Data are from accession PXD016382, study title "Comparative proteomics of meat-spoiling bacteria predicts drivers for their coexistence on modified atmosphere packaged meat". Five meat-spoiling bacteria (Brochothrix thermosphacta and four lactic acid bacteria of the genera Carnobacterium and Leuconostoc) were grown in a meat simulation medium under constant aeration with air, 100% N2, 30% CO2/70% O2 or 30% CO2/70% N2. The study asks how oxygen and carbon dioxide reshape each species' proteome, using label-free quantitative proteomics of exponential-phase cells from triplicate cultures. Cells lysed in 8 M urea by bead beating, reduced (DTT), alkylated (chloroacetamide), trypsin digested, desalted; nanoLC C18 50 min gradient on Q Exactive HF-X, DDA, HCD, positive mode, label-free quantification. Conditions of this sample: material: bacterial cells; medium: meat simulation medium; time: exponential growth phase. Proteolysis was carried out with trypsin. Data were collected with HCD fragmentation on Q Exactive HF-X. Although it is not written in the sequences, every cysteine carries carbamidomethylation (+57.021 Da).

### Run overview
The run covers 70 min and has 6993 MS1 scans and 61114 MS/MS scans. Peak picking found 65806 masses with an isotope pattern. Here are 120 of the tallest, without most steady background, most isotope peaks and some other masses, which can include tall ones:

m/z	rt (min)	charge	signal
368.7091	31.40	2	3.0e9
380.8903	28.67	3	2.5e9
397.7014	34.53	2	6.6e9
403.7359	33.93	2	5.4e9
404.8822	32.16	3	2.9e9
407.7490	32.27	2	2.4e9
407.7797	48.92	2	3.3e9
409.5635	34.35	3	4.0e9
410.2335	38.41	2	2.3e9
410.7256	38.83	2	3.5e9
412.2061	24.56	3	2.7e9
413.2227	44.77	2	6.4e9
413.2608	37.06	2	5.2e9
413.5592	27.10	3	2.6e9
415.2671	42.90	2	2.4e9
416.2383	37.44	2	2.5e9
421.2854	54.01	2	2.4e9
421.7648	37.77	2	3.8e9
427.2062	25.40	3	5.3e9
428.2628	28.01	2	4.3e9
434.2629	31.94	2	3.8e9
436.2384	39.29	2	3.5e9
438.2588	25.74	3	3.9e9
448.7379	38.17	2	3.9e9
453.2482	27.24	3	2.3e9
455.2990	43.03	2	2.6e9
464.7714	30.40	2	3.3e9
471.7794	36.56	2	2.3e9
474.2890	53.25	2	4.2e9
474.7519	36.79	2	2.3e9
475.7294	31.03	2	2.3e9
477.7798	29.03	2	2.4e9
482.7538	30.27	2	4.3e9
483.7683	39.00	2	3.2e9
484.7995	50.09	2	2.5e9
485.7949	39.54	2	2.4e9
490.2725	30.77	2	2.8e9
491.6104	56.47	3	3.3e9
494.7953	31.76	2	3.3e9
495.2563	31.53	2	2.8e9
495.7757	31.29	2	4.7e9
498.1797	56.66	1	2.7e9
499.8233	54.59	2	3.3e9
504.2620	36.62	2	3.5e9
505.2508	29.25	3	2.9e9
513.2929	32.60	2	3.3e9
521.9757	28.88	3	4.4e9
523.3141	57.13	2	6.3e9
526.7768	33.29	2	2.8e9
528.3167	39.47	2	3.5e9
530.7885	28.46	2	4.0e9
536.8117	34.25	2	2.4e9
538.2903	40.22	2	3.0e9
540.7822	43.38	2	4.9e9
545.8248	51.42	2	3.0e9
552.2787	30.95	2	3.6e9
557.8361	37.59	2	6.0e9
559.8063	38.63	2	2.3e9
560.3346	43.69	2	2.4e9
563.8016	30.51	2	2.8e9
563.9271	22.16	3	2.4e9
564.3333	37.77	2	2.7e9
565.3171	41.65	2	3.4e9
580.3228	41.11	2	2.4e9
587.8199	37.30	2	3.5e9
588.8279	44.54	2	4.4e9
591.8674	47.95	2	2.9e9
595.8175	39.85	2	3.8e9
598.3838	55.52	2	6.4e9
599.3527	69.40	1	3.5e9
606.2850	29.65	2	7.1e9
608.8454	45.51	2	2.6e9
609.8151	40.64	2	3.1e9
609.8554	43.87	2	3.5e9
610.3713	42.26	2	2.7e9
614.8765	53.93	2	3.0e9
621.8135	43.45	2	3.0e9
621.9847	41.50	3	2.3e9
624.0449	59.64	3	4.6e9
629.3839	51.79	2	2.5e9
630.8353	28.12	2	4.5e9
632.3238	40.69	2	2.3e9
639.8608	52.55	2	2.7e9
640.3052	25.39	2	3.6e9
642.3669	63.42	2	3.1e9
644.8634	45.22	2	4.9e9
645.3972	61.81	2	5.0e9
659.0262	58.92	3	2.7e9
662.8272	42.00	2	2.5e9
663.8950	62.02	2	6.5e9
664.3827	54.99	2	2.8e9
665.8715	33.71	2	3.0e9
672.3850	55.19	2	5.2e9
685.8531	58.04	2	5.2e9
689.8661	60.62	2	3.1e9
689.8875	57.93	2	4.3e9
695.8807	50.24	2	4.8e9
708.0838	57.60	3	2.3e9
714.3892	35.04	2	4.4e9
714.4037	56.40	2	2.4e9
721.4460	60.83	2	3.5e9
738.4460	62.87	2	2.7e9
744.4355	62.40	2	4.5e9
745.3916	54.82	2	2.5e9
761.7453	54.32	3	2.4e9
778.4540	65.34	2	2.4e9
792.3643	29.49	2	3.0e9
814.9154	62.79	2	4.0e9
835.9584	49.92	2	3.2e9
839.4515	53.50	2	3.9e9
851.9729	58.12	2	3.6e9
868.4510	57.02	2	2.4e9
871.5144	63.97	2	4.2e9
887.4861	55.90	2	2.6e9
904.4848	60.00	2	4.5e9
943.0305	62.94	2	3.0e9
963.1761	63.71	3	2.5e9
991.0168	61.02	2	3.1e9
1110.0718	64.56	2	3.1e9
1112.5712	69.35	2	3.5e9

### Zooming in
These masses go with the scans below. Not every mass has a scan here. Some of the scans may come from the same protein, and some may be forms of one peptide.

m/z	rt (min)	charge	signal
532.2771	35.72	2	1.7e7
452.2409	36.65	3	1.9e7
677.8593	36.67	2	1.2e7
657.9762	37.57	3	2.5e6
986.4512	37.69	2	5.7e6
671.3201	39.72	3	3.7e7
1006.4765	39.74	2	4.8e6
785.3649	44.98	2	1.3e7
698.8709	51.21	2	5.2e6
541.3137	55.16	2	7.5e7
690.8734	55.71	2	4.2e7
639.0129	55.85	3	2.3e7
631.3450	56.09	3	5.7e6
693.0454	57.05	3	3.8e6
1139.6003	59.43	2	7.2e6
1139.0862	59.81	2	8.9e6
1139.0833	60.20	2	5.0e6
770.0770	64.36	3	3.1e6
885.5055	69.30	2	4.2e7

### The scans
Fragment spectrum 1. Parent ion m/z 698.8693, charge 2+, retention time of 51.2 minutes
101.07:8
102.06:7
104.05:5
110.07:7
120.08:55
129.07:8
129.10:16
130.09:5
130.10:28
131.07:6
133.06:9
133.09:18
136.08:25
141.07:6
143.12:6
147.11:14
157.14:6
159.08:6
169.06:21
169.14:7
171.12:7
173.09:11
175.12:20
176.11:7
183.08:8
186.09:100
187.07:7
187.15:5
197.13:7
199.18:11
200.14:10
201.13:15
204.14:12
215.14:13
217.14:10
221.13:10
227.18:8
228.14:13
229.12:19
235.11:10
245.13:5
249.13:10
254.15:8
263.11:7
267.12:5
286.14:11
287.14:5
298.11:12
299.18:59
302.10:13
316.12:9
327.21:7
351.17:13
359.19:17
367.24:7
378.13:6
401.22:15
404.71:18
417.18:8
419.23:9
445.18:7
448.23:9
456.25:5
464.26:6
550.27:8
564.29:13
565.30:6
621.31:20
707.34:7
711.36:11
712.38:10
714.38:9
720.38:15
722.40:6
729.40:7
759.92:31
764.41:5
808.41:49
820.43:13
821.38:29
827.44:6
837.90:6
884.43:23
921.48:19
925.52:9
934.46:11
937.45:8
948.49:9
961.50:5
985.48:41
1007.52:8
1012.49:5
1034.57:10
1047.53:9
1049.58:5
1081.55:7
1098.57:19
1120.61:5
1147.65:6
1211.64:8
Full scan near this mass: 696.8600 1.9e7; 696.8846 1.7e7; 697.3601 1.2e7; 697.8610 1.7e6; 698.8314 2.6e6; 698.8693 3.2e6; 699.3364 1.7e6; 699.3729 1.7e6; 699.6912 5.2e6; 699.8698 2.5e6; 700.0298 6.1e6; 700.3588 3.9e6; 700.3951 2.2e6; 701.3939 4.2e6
Annotation: 147.11 = y1, 204.14 = y2, 351.17 = y3, 464.26 = y4, 712.38 = y6, 884.43 = y8, 985.48 = y9, 1098.57 = y10, 1211.64 = y11, 186.09 = b2, 299.18 = b3, 129.10 = y1-H2O, 130.09 = y1-NH3, 820.43 = y8-CH4SO, 921.48 = y9-CH4SO, 1034.57 = y10-CH4SO, 1147.65 = y11-CH4SO, 169.06 = b2-NH3, 101.07 = immonium Q, 104.05 = immonium M, 120.08 = immonium F
Suggested sequence: GQLLTGDFTLM[Oxidation]GK
Est. probability: 0.99
Lower-ranked matches: none
Looks chimeric with: ADDFDLVAMSQGK, charge 2, m/z 698.83; its peaks: 187.07 = b2, 302.10 = b3, 419.23 = y4, 550.27 = y5, 621.31 = y6, 720.38 = y7, 948.49 = y9

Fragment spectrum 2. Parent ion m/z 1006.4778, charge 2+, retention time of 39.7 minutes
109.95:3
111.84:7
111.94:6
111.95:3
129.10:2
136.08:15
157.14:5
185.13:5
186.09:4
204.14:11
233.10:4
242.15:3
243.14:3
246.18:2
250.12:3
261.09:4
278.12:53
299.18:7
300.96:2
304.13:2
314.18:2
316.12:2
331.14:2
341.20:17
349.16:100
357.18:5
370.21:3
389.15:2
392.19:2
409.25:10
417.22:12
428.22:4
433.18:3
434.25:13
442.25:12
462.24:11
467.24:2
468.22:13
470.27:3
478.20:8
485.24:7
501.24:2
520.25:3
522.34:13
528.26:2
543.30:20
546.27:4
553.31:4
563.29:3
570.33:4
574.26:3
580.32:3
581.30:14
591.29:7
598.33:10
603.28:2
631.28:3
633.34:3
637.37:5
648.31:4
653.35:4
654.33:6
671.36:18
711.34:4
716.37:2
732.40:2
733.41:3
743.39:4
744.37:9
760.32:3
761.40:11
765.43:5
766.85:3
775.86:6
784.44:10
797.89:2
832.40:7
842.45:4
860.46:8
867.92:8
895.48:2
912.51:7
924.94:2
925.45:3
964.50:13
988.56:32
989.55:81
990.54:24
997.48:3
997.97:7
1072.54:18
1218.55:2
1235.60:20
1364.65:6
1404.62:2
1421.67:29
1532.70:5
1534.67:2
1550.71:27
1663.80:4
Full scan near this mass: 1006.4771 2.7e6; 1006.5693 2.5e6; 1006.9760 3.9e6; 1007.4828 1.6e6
Annotation: 204.14 = y2, 341.20 = y3, 442.25 = y4, 543.30 = y5, 671.36 = y6, 784.44 = y7, 912.51 = y8, 1072.54 = y9, 1235.60 = y10, 1364.65 = y11, 1421.67 = y12, 711.34 = y12++, 1550.71 = y13, 775.86 = y13++, 1663.80 = y14, 832.40 = y14++, 867.92 = y15++, 924.94 = y16++, 278.12 = b2, 349.16 = b3, 462.24 = b4, 591.29 = b5, 648.31 = b6, 129.10 = y1-H2O, 653.35 = y6-H2O, 654.33 = y6-NH3, 895.48 = y8-NH3, 528.26 = y9-NH3++, 1532.70 = y13-H2O, 766.85 = y13-H2O++, 261.09 = b2-NH3, 331.14 = b3-H2O, 574.26 = b5-NH3, 631.28 = b6-NH3, 760.32 = b7-NH3, 250.12 = a2, 434.25 = a4, 563.29 = a5, 997.48 = prec-H2O++, 997.97 = prec-NH3++, 157.14 = int AI-CO, 185.13 = int AI, 186.09 = int NA, 242.15 = int QI, 243.14 = int IE, 299.18 = int NAI, 314.18 = int AIE, 316.12 = int EGE, 370.21 = int QIQ, 428.22 = int NAIE, 136.08 = immonium Y, 925.45 = y16++ M+1
Suggested sequence: YNAIEGEYCQIQTTHGK
Est. probability: 0.99
Lower-ranked matches: none

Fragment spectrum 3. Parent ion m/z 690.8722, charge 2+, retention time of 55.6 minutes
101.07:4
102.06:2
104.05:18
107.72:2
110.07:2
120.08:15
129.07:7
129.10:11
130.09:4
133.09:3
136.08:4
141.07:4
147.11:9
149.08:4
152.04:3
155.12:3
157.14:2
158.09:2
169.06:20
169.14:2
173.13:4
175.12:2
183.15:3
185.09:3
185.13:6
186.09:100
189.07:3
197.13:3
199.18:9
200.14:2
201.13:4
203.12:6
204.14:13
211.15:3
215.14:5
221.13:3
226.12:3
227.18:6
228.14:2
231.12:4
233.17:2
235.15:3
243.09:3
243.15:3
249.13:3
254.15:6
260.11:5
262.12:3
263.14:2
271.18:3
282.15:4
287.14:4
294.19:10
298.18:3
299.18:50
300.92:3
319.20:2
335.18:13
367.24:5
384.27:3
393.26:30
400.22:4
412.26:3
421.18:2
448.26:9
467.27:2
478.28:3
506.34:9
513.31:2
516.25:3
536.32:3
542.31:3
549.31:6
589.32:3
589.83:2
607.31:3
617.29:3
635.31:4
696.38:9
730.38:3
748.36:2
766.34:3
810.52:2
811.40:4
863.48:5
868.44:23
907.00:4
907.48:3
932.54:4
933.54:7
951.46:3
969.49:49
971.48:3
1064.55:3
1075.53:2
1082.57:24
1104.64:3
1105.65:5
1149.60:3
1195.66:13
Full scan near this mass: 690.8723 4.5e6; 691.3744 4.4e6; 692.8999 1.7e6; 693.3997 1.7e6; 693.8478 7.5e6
Against scan 1, this peptide measures about 15.99 Da lighter. Recurring here: that scan's b2, b3, y1 and y2. Moved by the same mass: that scan's y3 to 335.18, y4 to 448.26, y6 to 696.38, y8 to 868.44, y9 to 969.49.
Annotation: 147.11 = y1, 204.14 = y2, 335.18 = y3, 448.26 = y4, 549.31 = y5, 696.38 = y6, 811.40 = y7, 868.44 = y8, 969.49 = y9, 1082.57 = y10, 1195.66 = y11, 186.09 = b2, 299.18 = b3, 412.26 = b4, 513.31 = b5, 129.10 = y1-H2O, 130.09 = y1-NH3, 1064.55 = y10-H2O, 589.83 = y11-NH3++, 169.06 = b2-NH3, 282.15 = b3-NH3, 158.09 = a2, 271.18 = a3, 384.27 = a4, 189.07 = int MG, 197.13 = int LT-H2O, 199.18 = int LL-CO, 215.14 = int LT, 221.13 = int FT-CO, 227.18 = int LL, 249.13 = int FT, 421.18 = int TGDF, 101.07 = immonium Q, 104.05 = immonium M, 120.08 = immonium F
Suggested sequence: GQLLTGDFTLMGK
Est. probability: 0.99
Lower-ranked matches: none

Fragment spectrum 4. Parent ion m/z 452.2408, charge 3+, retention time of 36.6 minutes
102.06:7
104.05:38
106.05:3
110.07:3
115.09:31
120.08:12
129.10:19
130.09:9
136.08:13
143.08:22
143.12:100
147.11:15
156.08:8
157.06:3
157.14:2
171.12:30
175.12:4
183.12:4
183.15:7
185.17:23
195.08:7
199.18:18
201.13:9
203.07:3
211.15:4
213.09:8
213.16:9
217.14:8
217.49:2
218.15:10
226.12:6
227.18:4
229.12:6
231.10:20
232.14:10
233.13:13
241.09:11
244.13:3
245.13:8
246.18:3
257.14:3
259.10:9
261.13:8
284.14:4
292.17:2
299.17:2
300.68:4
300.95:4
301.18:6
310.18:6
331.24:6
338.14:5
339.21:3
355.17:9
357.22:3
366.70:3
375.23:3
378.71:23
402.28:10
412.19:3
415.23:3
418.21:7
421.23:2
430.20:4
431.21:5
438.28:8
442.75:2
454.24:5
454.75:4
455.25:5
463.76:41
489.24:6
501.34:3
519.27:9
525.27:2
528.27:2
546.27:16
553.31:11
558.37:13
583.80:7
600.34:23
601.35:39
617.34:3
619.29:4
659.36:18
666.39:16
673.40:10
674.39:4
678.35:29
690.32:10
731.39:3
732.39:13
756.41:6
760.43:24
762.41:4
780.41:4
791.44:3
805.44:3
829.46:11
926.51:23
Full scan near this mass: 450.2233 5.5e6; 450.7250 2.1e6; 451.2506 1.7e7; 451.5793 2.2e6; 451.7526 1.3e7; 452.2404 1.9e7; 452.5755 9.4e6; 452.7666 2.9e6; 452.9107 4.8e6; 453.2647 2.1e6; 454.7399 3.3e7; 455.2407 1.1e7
Annotation: 147.11 = y1, 310.18 = y2, 438.28 = y3, 553.31 = y4, 666.39 = y5, 829.46 = y6, 415.23 = y6++, 926.51 = y7, 463.76 = y7++, 171.12 = b2, 129.10 = y1-H2O, 130.09 = y1-NH3, 292.17 = y2-H2O, 454.75 = y7-H2O++, 455.25 = y7-NH3++, 519.27 = y8-H2O++, 583.80 = y9-H2O++, 143.12 = a2, 357.22 = int LDK, 489.24 = int PYLD, 617.34 = int PYLDK, 780.41 = int PYLDKY, 102.06 = immonium E, 136.08 = immonium Y
Suggested sequence: AVEEPYLDKYK
Est. probability: 0.99
Lower-ranked matches: none

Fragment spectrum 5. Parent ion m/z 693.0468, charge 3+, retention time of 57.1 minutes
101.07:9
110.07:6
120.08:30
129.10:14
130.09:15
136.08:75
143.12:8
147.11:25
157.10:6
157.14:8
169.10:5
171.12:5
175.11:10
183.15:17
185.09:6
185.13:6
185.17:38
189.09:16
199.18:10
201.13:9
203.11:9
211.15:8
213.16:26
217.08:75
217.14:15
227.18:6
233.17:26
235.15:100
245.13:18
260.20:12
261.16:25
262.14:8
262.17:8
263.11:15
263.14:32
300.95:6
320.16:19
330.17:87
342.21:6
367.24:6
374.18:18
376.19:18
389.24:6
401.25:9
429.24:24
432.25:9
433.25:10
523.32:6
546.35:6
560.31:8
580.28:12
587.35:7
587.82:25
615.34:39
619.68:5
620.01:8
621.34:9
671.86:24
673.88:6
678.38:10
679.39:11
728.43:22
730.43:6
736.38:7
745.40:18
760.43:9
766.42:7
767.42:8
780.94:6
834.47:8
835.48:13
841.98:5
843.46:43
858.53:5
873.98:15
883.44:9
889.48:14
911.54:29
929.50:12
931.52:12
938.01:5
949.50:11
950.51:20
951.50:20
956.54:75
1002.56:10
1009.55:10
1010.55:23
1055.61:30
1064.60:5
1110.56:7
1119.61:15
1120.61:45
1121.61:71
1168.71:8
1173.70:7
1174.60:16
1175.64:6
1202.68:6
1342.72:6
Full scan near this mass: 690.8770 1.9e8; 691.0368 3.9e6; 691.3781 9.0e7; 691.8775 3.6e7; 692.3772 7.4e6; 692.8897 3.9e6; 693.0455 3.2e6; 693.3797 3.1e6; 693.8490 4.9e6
Annotation: 147.11 = y1, 260.20 = y2, 587.82 = y10++, 1342.72 = y12, 671.86 = y12++, 745.40 = y13++, 263.11 = b2, 376.19 = b3, 129.10 = y1-H2O, 130.09 = y1-NH3, 101.07 = immonium Q, 120.08 = immonium F, 136.08 = immonium Y
Suggested sequence: FDIIVFPAPDAPDKQYIK
Est. probability: 0.85
Lower-ranked matches: none
Looks chimeric with: SEIVLDLPEIEK, charge 2, m/z 692.89; its peaks: 217.08 = b2, 330.17 = b3, 389.24 = y3, 429.24 = b4, 615.34 = y5, 728.43 = y6, 843.46 = y7, 956.54 = y8, 1055.61 = y9

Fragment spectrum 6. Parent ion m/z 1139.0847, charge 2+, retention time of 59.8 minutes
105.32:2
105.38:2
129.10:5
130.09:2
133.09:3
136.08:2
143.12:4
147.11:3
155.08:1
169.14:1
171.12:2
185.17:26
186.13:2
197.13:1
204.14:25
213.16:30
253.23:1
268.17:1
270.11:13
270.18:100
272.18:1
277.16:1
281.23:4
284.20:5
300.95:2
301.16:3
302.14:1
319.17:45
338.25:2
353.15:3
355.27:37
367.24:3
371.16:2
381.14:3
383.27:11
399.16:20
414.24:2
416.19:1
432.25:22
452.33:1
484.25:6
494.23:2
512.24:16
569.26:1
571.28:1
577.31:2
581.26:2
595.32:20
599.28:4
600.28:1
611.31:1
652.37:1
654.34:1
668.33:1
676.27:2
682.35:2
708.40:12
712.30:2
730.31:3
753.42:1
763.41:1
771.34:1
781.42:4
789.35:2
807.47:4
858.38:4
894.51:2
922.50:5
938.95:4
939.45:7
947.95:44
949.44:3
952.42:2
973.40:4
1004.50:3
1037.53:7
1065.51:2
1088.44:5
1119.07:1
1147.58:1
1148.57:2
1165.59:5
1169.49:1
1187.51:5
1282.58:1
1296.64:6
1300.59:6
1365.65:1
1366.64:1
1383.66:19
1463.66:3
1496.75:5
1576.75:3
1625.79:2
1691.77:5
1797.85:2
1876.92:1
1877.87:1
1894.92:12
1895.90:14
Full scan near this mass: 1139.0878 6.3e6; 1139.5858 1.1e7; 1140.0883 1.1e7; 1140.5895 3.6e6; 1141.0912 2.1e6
Annotation: 147.11 = y1, 204.14 = y2, 319.17 = y3, 432.25 = y4, 595.32 = y5, 708.40 = y6, 807.47 = y7, 922.50 = y8, 1037.53 = y9, 1165.59 = y10, 1296.64 = y11, 1383.66 = y12, 1496.75 = y13, 1625.79 = y14, 1797.85 = y16, 1894.92 = y17, 947.95 = y17++, 1004.50 = y18++, 213.16 = b2, 270.18 = b3, 383.27 = b4, 652.37 = b7, 781.42 = b8, 894.51 = b9, 129.10 = y1-H2O, 130.09 = y1-NH3, 186.13 = y2-H2O, 301.16 = y3-H2O, 302.14 = y3-NH3, 414.24 = y4-H2O, 1147.58 = y10-H2O, 1148.57 = y10-NH3, 1365.65 = y12-H2O, 1366.64 = y12-NH3, 1877.87 = y17-NH3, 938.95 = y17-H2O++, 763.41 = b8-H2O, 185.17 = a2, 355.27 = a4, 753.42 = a8, 143.12 = int IG-CO, 155.08 = int PG, 171.12 = int IG, 268.17 = int GLP, 270.11 = int PGD, 277.16 = int LY, 284.20 = int IGL, 399.16 = int PGDE, 512.24 = int PGDEI, 136.08 = immonium Y, 939.45 = y17-H2O++ M+1
Suggested sequence: VIGLPGDEISMQDDVLYLN[Deamidated]GK
Est. probability: 0.99
Lower-ranked matches: none

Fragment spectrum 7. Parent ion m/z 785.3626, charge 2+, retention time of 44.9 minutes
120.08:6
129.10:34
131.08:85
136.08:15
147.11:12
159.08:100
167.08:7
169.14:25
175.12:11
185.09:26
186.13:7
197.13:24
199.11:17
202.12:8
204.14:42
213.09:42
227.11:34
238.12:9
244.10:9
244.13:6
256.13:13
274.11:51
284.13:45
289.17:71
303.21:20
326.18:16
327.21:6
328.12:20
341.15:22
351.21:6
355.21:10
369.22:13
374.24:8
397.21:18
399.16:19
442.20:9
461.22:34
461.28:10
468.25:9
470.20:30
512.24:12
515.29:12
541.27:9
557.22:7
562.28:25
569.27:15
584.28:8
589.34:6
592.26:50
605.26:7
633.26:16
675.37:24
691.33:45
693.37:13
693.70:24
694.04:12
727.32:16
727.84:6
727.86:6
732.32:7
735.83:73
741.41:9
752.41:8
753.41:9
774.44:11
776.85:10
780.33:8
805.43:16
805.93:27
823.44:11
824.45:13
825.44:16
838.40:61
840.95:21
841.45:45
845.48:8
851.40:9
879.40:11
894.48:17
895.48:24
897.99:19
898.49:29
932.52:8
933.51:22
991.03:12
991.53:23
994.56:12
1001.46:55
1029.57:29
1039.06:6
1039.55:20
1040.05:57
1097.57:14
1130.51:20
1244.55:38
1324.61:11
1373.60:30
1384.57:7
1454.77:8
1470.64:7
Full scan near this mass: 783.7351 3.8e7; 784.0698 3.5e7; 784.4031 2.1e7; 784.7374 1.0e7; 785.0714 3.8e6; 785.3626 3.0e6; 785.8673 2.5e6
Annotation: 175.12 = y1, 289.17 = y2, 461.22 = y4, 592.26 = y5, 691.33 = y6, 838.40 = y7, 1001.46 = y8, 1130.51 = y9, 1244.55 = y10, 1373.60 = y11, 1470.64 = y12, 735.83 = y12++, 197.13 = b2, 326.18 = b3, 569.27 = b5, 879.40 = b7, 727.32 = y12-NH3++, 169.14 = a2, 851.40 = a7, 776.85 = prec-NH3++, 341.15 = int PEN, 470.20 = int PENE, 633.26 = int PENEY, 780.33 = int PENEYF, 120.08 = immonium F, 136.08 = immonium Y
Suggested sequence: VPENEYFVMGDNR
Est. probability: 0.99
Lower-ranked matches: none

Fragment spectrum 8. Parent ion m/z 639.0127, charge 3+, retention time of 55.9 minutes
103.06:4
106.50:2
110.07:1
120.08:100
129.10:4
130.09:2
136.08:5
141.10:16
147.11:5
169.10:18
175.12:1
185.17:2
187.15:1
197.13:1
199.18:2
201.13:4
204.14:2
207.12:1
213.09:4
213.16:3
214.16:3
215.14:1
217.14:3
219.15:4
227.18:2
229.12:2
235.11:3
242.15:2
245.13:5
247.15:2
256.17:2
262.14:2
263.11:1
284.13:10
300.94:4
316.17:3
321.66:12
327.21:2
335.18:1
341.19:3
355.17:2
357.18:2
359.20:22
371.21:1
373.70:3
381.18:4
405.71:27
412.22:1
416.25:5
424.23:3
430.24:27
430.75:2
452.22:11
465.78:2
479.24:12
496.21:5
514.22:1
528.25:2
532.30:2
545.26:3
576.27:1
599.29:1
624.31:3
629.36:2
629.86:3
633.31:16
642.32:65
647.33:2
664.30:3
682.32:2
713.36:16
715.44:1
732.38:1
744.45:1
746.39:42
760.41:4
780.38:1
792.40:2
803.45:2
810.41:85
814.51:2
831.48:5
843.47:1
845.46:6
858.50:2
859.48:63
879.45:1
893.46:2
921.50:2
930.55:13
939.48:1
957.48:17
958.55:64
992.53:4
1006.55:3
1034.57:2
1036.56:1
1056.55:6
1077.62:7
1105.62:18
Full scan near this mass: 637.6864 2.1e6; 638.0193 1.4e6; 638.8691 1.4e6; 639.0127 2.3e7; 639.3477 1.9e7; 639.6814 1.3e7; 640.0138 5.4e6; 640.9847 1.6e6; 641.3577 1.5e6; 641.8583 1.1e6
Annotation: 147.11 = y1, 262.14 = y2, 359.20 = y3, 430.24 = y4, 545.26 = y5, 642.32 = y6, 321.66 = y6++, 713.36 = y7, 357.18 = y7++, 810.41 = y8, 405.71 = y8++, 957.48 = y9, 479.24 = y9++, 1056.55 = y10, 371.21 = b3, 633.31 = b5, 746.39 = b6, 373.70 = b6++, 859.48 = b7, 958.55 = b8, 1105.62 = b9, 129.10 = y1-H2O, 130.09 = y1-NH3, 341.19 = y3-H2O, 412.22 = y4-H2O, 624.31 = y6-H2O, 792.40 = y8-H2O, 939.48 = y9-H2O, 831.48 = a7, 930.55 = a8, 1077.62 = a9, 141.10 = int PA-CO, 169.10 = int PA, 185.17 = int IV-CO, 199.18 = int II-CO, 201.13 = int DI-CO, 213.09 = int PD, 213.16 = int IV, 217.14 = int FP-CO, 219.15 = int VF-CO, 227.18 = int II, 229.12 = int DI, 235.11 = int FD-CO, 245.13 = int FP, 247.15 = int VF, 263.11 = int FD, 284.13 = int APD, 316.17 = int FPA, 355.17 = int APDA, 381.18 = int PAPD, 452.22 = int PAPDA, 496.21 = int PDAPD, 532.30 = int RFDI, 120.08 = immonium F
Suggested sequence: VDRFDIIVFPAPDAPDK
Est. probability: 0.99
Lower-ranked matches: none

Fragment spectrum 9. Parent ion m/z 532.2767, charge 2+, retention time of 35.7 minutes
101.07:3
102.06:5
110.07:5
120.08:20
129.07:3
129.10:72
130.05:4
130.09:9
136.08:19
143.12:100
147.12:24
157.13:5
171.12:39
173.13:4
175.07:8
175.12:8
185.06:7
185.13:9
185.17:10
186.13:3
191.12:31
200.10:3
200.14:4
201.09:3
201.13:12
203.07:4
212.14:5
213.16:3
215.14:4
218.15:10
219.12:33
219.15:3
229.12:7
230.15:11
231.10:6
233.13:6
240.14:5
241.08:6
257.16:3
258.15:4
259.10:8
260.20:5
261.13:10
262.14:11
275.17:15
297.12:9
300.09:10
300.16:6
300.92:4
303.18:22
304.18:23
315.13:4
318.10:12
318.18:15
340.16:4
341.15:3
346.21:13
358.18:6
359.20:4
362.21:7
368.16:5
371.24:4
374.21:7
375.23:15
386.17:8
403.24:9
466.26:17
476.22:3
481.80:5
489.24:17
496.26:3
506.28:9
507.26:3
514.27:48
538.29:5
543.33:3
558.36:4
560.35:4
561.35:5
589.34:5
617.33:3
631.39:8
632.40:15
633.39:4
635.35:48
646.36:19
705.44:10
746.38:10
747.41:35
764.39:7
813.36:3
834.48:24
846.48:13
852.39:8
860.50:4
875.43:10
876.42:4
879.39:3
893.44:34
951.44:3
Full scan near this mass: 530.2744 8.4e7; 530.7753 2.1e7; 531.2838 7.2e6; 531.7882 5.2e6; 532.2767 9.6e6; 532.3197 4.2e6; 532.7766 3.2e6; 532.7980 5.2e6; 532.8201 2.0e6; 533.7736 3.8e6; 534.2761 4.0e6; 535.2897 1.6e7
Against scan 4, the neutral mass is about 291.16 Da lighter. The peaks in common include scan 4's b2 and y1. Moved by the same mass, divided by the ion's charge: that scan's y4 to 262.14 (y2 here), y5 to 375.23 (y3 here), y6 to 538.29 (y4 here), y7 to 635.35 (y5 here), y7++ to 318.18 (y5++ here).
Annotation: 147.12 = y1, 262.14 = y2, 375.23 = y3, 538.29 = y4, 635.35 = y5, 318.18 = y5++, 764.39 = y6, 893.44 = y7, 171.12 = b2, 300.16 = b3, 129.10 = y1-H2O, 130.09 = y1-NH3, 746.38 = y6-H2O, 875.43 = y7-H2O, 876.42 = y7-NH3, 143.12 = a2, 374.21 = int PYL, 489.24 = int PYLD, 102.06 = immonium E, 136.08 = immonium Y
Suggested sequence: AVEEPYLDK
Est. probability: 0.99
Lower-ranked matches: none
Looks chimeric with: DSDIATIAQK, charge 2, m/z 531.28; its peaks: 203.07 = b2, 275.17 = y2, 318.10 = b3, 346.21 = y3, 560.35 = y5, 631.39 = y6

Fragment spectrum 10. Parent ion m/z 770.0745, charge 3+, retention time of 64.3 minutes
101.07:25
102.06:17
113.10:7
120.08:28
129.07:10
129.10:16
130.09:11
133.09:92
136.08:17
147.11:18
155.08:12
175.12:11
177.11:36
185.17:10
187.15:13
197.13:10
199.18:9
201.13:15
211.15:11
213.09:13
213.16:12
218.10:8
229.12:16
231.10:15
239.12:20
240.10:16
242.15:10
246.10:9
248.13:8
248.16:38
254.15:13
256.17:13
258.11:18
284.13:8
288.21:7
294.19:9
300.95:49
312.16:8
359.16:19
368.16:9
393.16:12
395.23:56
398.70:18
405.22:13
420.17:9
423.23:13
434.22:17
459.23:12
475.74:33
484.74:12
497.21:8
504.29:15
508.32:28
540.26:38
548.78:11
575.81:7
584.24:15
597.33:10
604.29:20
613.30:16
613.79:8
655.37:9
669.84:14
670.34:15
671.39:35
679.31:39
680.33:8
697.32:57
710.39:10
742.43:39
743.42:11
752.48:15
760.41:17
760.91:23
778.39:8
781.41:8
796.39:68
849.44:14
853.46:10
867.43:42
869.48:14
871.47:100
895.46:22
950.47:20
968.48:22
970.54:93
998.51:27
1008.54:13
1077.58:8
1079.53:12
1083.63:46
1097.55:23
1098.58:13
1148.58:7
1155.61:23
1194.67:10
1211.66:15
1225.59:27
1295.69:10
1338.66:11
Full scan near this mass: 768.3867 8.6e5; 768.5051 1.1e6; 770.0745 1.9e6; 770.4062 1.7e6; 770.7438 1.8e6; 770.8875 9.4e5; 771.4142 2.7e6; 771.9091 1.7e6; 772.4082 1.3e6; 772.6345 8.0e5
Annotation: 147.11 = y1, 248.16 = y2, 395.23 = y3, 508.32 = y4, 671.39 = y5, 742.43 = y6, 871.47 = y7, 970.54 = y8, 1083.63 = y9, 239.12 = b2, 368.16 = b3, 497.21 = b4, 584.24 = b5, 697.32 = b6, 796.39 = b7, 398.70 = b7++, 867.43 = b8, 434.22 = b8++, 968.48 = b9, 484.74 = b9++, 1225.59 = b11, 613.30 = b11++, 1338.66 = b12, 669.84 = b12++, 129.10 = y1-H2O, 130.09 = y1-NH3, 853.46 = y7-H2O, 1194.67 = y10-NH3, 597.33 = y10-H2O++, 240.10 = b4-H2O++, 679.31 = b6-H2O, 778.39 = b7-H2O, 950.47 = b9-H2O, 475.74 = b9-H2O++, 540.26 = b10-H2O++, 604.29 = b11-H2O++, 185.17 = int IV-CO, 201.13 = int SI, 213.09 = int TE-H2O, 213.16 = int IV, 229.12 = int VE, 231.10 = int TE, 242.15 = int QL, 258.11 = int EQ, 359.16 = int TEQ, 101.07 = immonium Q, 102.06 = immonium E, 120.08 = immonium F, 136.08 = immonium Y, 670.34 = b12++ M+1
Suggested sequence: THEESIVATEQLVEAYLFTK
Est. probability: 0.99
Lower-ranked matches: none

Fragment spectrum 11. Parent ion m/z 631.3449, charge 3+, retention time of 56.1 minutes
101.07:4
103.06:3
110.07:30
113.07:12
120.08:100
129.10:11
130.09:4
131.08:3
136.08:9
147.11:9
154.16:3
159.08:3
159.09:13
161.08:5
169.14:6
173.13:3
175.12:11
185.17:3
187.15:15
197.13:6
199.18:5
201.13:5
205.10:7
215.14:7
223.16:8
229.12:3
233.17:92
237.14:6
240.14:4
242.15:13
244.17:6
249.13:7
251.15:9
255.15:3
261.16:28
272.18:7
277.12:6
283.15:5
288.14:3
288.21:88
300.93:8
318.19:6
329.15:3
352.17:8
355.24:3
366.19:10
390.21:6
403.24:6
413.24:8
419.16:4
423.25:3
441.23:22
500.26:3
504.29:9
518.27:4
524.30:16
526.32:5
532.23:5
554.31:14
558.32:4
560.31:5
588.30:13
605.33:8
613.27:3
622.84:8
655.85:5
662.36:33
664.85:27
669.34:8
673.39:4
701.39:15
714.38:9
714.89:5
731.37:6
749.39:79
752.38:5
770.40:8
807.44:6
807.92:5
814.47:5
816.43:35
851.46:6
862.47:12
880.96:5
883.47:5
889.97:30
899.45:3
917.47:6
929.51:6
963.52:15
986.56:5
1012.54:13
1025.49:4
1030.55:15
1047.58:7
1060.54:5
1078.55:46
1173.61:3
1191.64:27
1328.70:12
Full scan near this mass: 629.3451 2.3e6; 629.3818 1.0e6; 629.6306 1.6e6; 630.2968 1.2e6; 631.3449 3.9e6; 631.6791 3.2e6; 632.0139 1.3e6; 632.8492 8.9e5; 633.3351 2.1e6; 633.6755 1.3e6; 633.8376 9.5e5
Annotation: 175.12 = y1, 288.21 = y2, 403.24 = y3, 504.29 = y4, 605.33 = y5, 662.36 = y6, 749.39 = y7, 862.47 = y8, 963.52 = y9, 1078.55 = y10, 1191.64 = y11, 1328.70 = y12, 664.85 = y12++, 816.43 = y15++, 889.97 = y16++, 261.16 = b2, 318.19 = b3, 701.39 = b6, 814.47 = b7, 929.51 = b8, 1030.55 = b9, 731.37 = y7-H2O, 366.19 = y7-H2O++, 1060.54 = y10-H2O, 655.85 = y12-H2O++, 807.92 = y15-NH3++, 880.96 = y16-H2O++, 1012.54 = b9-H2O, 233.17 = a2, 673.39 = a6, 131.08 = int GT-CO, 159.08 = int GT, 173.13 = int IS-CO, 187.15 = int TI-CO, 197.13 = int TI-H2O, 201.13 = int IS, 205.10 = int FG, 215.14 = int TI, 223.16 = int HI-CO, 229.12 = int ID, 237.14 = int VH, 251.15 = int HI, 352.17 = int FGF, 441.23 = int GFVH, 110.07 = immonium H, 120.08 = immonium F
Suggested sequence: IFGFVHIDTISGTTDLR
Est. probability: 0.99
Lower-ranked matches: none

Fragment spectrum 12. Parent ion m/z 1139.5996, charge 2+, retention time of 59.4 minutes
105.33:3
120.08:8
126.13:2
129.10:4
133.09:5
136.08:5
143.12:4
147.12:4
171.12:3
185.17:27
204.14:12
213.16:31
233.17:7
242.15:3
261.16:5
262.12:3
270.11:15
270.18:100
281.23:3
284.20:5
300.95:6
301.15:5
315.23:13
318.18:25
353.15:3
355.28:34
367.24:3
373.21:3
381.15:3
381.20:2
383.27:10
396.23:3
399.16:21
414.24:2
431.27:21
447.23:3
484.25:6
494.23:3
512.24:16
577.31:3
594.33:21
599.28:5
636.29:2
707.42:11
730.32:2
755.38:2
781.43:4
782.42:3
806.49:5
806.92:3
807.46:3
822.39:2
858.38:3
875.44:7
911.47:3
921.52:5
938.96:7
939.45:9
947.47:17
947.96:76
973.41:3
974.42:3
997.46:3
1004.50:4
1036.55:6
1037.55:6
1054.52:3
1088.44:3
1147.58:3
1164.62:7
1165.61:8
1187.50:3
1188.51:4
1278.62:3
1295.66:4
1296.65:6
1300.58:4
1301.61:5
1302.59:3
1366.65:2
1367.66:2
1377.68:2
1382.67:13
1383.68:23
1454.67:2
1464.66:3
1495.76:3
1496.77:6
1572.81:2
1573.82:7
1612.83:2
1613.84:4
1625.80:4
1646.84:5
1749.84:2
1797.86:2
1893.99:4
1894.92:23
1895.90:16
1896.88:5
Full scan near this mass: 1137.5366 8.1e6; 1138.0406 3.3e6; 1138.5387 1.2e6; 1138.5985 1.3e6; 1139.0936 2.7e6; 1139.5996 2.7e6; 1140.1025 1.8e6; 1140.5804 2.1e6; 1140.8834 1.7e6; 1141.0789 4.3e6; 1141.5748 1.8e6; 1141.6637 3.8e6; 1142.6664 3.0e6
Annotation: 147.12 = y1, 204.14 = y2, 318.18 = y3, 431.27 = y4, 594.33 = y5, 707.42 = y6, 806.49 = y7, 921.52 = y8, 1036.55 = y9, 1496.77 = y13, 1625.80 = y14, 1797.86 = y16, 947.96 = y17++, 1004.50 = y18++, 213.16 = b2, 270.18 = b3, 383.27 = b4, 781.43 = b8, 129.10 = y1-H2O, 301.15 = y3-NH3, 414.24 = y4-NH3, 577.31 = y5-NH3, 1147.58 = y10-H2O, 1278.62 = y11-H2O, 938.96 = y17-H2O++, 185.17 = a2, 355.28 = a4, 270.11 = int PGD, 284.20 = int IGL, 399.16 = int PGDE, 512.24 = int PGDEI, 136.08 = immonium Y, 939.45 = y17-H2O++ M+1, 1037.55 = y9 M+1
Suggested sequence: VIGLPGDEISMQ[Deamidated]DDVLYLNGK as its M+1 isotope
Est. probability: 0.85
Lower-ranked matches: VIGLPGDEISMQDDVLYLNGK as its M+2 isotope - 0.05
Deamidation and a 13C precursor both add about 1 Da.

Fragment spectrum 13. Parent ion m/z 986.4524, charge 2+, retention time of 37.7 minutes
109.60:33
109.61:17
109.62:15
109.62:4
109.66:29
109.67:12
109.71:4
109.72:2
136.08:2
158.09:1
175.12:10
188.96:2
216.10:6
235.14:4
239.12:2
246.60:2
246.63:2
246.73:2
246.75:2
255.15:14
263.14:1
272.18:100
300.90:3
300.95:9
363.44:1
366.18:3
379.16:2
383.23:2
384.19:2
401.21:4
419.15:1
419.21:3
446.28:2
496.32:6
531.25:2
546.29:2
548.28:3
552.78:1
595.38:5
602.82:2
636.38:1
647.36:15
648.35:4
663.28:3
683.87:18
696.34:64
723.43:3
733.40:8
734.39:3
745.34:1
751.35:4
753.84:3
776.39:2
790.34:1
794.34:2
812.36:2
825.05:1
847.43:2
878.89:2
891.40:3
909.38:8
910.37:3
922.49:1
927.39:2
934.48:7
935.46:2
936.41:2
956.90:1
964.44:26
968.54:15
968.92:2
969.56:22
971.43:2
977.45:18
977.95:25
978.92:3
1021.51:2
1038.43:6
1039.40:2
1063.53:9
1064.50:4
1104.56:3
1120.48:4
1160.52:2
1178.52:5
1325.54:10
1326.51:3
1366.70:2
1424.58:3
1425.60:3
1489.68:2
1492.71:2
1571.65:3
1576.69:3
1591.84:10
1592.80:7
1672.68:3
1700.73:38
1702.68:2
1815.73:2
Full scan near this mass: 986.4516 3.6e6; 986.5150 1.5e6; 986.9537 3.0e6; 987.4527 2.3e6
Annotation: 175.12 = y1, 272.18 = y2, 401.21 = y3, 548.28 = y4, 647.36 = y5, 776.39 = y6, 847.43 = y7, 934.48 = y8, 1063.53 = y9, 1178.52 = y10, 696.34 = y12++, 753.84 = y13++, 878.89 = y15++, 216.10 = b2, 379.16 = b3, 794.34 = b7, 909.38 = b8, 1038.43 = b9, 1325.54 = b12, 663.28 = b12++, 1424.58 = b13, 1571.65 = b14, 1700.73 = b15, 158.09 = y1-NH3, 255.15 = y2-NH3, 384.19 = y3-NH3, 531.25 = y4-NH3, 1160.52 = y10-H2O, 1489.68 = y13-NH3, 745.34 = y13-NH3++, 1576.69 = y14-NH3, 927.39 = y16-NH3++, 977.45 = prec-H2O++, 977.95 = prec-NH3++, 136.08 = immonium Y
Suggested sequence: TNYSDGRDESAEVFEPR
Est. probability: 0.99
Lower-ranked matches: none

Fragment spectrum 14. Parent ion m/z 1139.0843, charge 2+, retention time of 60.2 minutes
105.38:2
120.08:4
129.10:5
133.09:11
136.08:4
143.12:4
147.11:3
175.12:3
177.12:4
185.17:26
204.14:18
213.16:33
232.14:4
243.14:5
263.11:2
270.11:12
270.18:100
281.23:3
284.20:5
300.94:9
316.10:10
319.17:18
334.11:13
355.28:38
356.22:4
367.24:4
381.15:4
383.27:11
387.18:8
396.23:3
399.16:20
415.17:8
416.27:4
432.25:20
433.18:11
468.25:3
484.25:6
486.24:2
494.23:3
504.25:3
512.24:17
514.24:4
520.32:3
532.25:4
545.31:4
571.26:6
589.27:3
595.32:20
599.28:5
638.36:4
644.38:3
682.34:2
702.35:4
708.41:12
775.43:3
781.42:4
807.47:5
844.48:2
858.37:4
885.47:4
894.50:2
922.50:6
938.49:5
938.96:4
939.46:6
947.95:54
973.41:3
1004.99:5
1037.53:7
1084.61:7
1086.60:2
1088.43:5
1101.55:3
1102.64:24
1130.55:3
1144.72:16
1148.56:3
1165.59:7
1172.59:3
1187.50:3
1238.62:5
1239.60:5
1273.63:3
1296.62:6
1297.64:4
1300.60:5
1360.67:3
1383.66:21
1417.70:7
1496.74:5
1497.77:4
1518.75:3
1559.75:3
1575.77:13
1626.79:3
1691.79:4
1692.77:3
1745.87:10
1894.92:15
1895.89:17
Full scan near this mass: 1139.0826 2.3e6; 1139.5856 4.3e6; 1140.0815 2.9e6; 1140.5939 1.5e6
Same precursor as scan 6 and at about the same time. The peaks in common include that scan's y8, y9, y10, y11, y12, y13, y17 and y17++.
Annotation: 147.11 = y1, 204.14 = y2, 319.17 = y3, 432.25 = y4, 595.32 = y5, 708.41 = y6, 807.47 = y7, 922.50 = y8, 1037.53 = y9, 1165.59 = y10, 1296.62 = y11, 1383.66 = y12, 1496.74 = y13, 1894.92 = y17, 947.95 = y17++, 213.16 = b2, 270.18 = b3, 383.27 = b4, 781.42 = b8, 894.50 = b9, 129.10 = y1-H2O, 1148.56 = y10-NH3, 938.96 = y17-H2O++, 939.46 = y17-NH3++, 185.17 = a2, 355.28 = a4, 1130.55 = prec-NH3++, 243.14 = int EI, 270.11 = int PGD, 284.20 = int IGL, 399.16 = int PGDE, 512.24 = int PGDEI, 136.08 = immonium Y
Suggested sequence: VIGLPGDEISMQDDVLYLN[Deamidated]GK
Est. probability: 0.99
Lower-ranked matches: none

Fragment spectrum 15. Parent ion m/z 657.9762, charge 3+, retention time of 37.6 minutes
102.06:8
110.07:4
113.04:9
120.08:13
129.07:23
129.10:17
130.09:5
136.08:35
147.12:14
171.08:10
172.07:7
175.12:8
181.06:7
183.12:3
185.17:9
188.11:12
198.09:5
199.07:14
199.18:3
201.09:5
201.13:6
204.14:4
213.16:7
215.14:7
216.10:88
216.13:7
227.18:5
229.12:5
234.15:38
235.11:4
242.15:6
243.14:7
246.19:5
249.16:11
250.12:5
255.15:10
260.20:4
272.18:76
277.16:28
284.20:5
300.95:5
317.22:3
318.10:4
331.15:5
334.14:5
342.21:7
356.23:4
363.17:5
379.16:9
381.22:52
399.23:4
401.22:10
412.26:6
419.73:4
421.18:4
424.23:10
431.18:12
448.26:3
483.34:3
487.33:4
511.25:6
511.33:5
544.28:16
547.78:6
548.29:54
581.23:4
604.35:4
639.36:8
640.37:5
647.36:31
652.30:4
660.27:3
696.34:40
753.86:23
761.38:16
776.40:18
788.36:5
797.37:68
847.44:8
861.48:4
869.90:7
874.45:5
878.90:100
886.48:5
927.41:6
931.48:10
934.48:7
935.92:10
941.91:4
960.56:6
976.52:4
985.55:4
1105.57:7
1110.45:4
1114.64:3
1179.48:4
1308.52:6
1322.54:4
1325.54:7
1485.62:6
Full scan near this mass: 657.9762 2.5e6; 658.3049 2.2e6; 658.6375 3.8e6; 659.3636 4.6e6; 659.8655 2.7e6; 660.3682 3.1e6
Same neutral mass as scan 13, at another charge and at about the same time. Shared peaks include that scan's y4, y5, y6, y7, y8, y12++, y13++ and y15++.
Annotation: 175.12 = y1, 272.18 = y2, 401.22 = y3, 548.29 = y4, 647.36 = y5, 776.40 = y6, 847.44 = y7, 934.48 = y8, 696.34 = y12++, 753.86 = y13++, 797.37 = y14++, 878.90 = y15++, 935.92 = y16++, 216.10 = b2, 379.16 = b3, 581.23 = b5, 1325.54 = b12, 255.15 = y2-NH3, 788.36 = y14-H2O++, 869.90 = y15-H2O++, 927.41 = y16-NH3++, 198.09 = b2-H2O, 199.07 = b2-NH3, 1179.48 = b11-NH3, 1308.52 = b12-NH3, 188.11 = a2, 201.09 = int AE, 201.13 = int EV-CO, 229.12 = int EV, 102.06 = immonium E, 120.08 = immonium F, 136.08 = immonium Y
Suggested sequence: TNYSDGRDESAEVFEPR
Est. probability: 0.90
Lower-ranked matches: none

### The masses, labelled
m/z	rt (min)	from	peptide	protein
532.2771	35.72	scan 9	AVEEPYLDK	lepB
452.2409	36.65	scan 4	AVEEPYLDKYK	lepB
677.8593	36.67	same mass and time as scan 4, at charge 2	AVEEPYLDKYK	lepB
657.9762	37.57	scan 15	TNYSDGRDESAEVFEPR	lepB
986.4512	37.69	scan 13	TNYSDGRDESAEVFEPR	lepB
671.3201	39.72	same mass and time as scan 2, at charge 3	YNAIEGEYCQIQTTHGK	Peptidase M42 (A0A2R7ZZD8)
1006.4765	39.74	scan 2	YNAIEGEYCQIQTTHGK	Peptidase M42 (A0A2R7ZZD8)
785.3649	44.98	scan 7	VPENEYFVMGDNR	lepB
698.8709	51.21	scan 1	GQLLTGDFTLM[Oxidation]GK	lepB
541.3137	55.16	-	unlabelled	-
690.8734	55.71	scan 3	GQLLTGDFTLMGK	lepB
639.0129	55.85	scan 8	VDRFDIIVFPAPDAPDK	lepB
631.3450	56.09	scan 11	IFGFVHIDTISGTTDLR	lepB
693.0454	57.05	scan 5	FDIIVFPAPDAPDKQYIK	lepB
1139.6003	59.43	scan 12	VIGLPGDEISMQ[Deamidated]DDVLYLNGK as its M+1 isotope	lepB
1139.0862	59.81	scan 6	VIGLPGDEISMQDDVLYLN[Deamidated]GK	lepB
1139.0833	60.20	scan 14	VIGLPGDEISMQDDVLYLN[Deamidated]GK	lepB
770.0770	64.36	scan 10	THEESIVATEQLVEAYLFTK	Peptidase M42 (A0A2R7ZZD8)
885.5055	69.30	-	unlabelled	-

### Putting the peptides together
- Scans 1, 3, 4, 5, 6, 7, 8, 9, 11, 12, 13, 14 and 15: 9 peptides of Signal peptidase I (lepB, A0A2R8A0B8). These scans cover residues 4-20, 91-111, 113-144, 151-163, 169-181 and 189-205 of its 218 residues.
- Scans 2 and 10: 2 peptides of Peptidase M42 (CKN69_08090, A0A2R7ZZD8). These scans cover residues 93-109 and 323-342 of its 344 residues.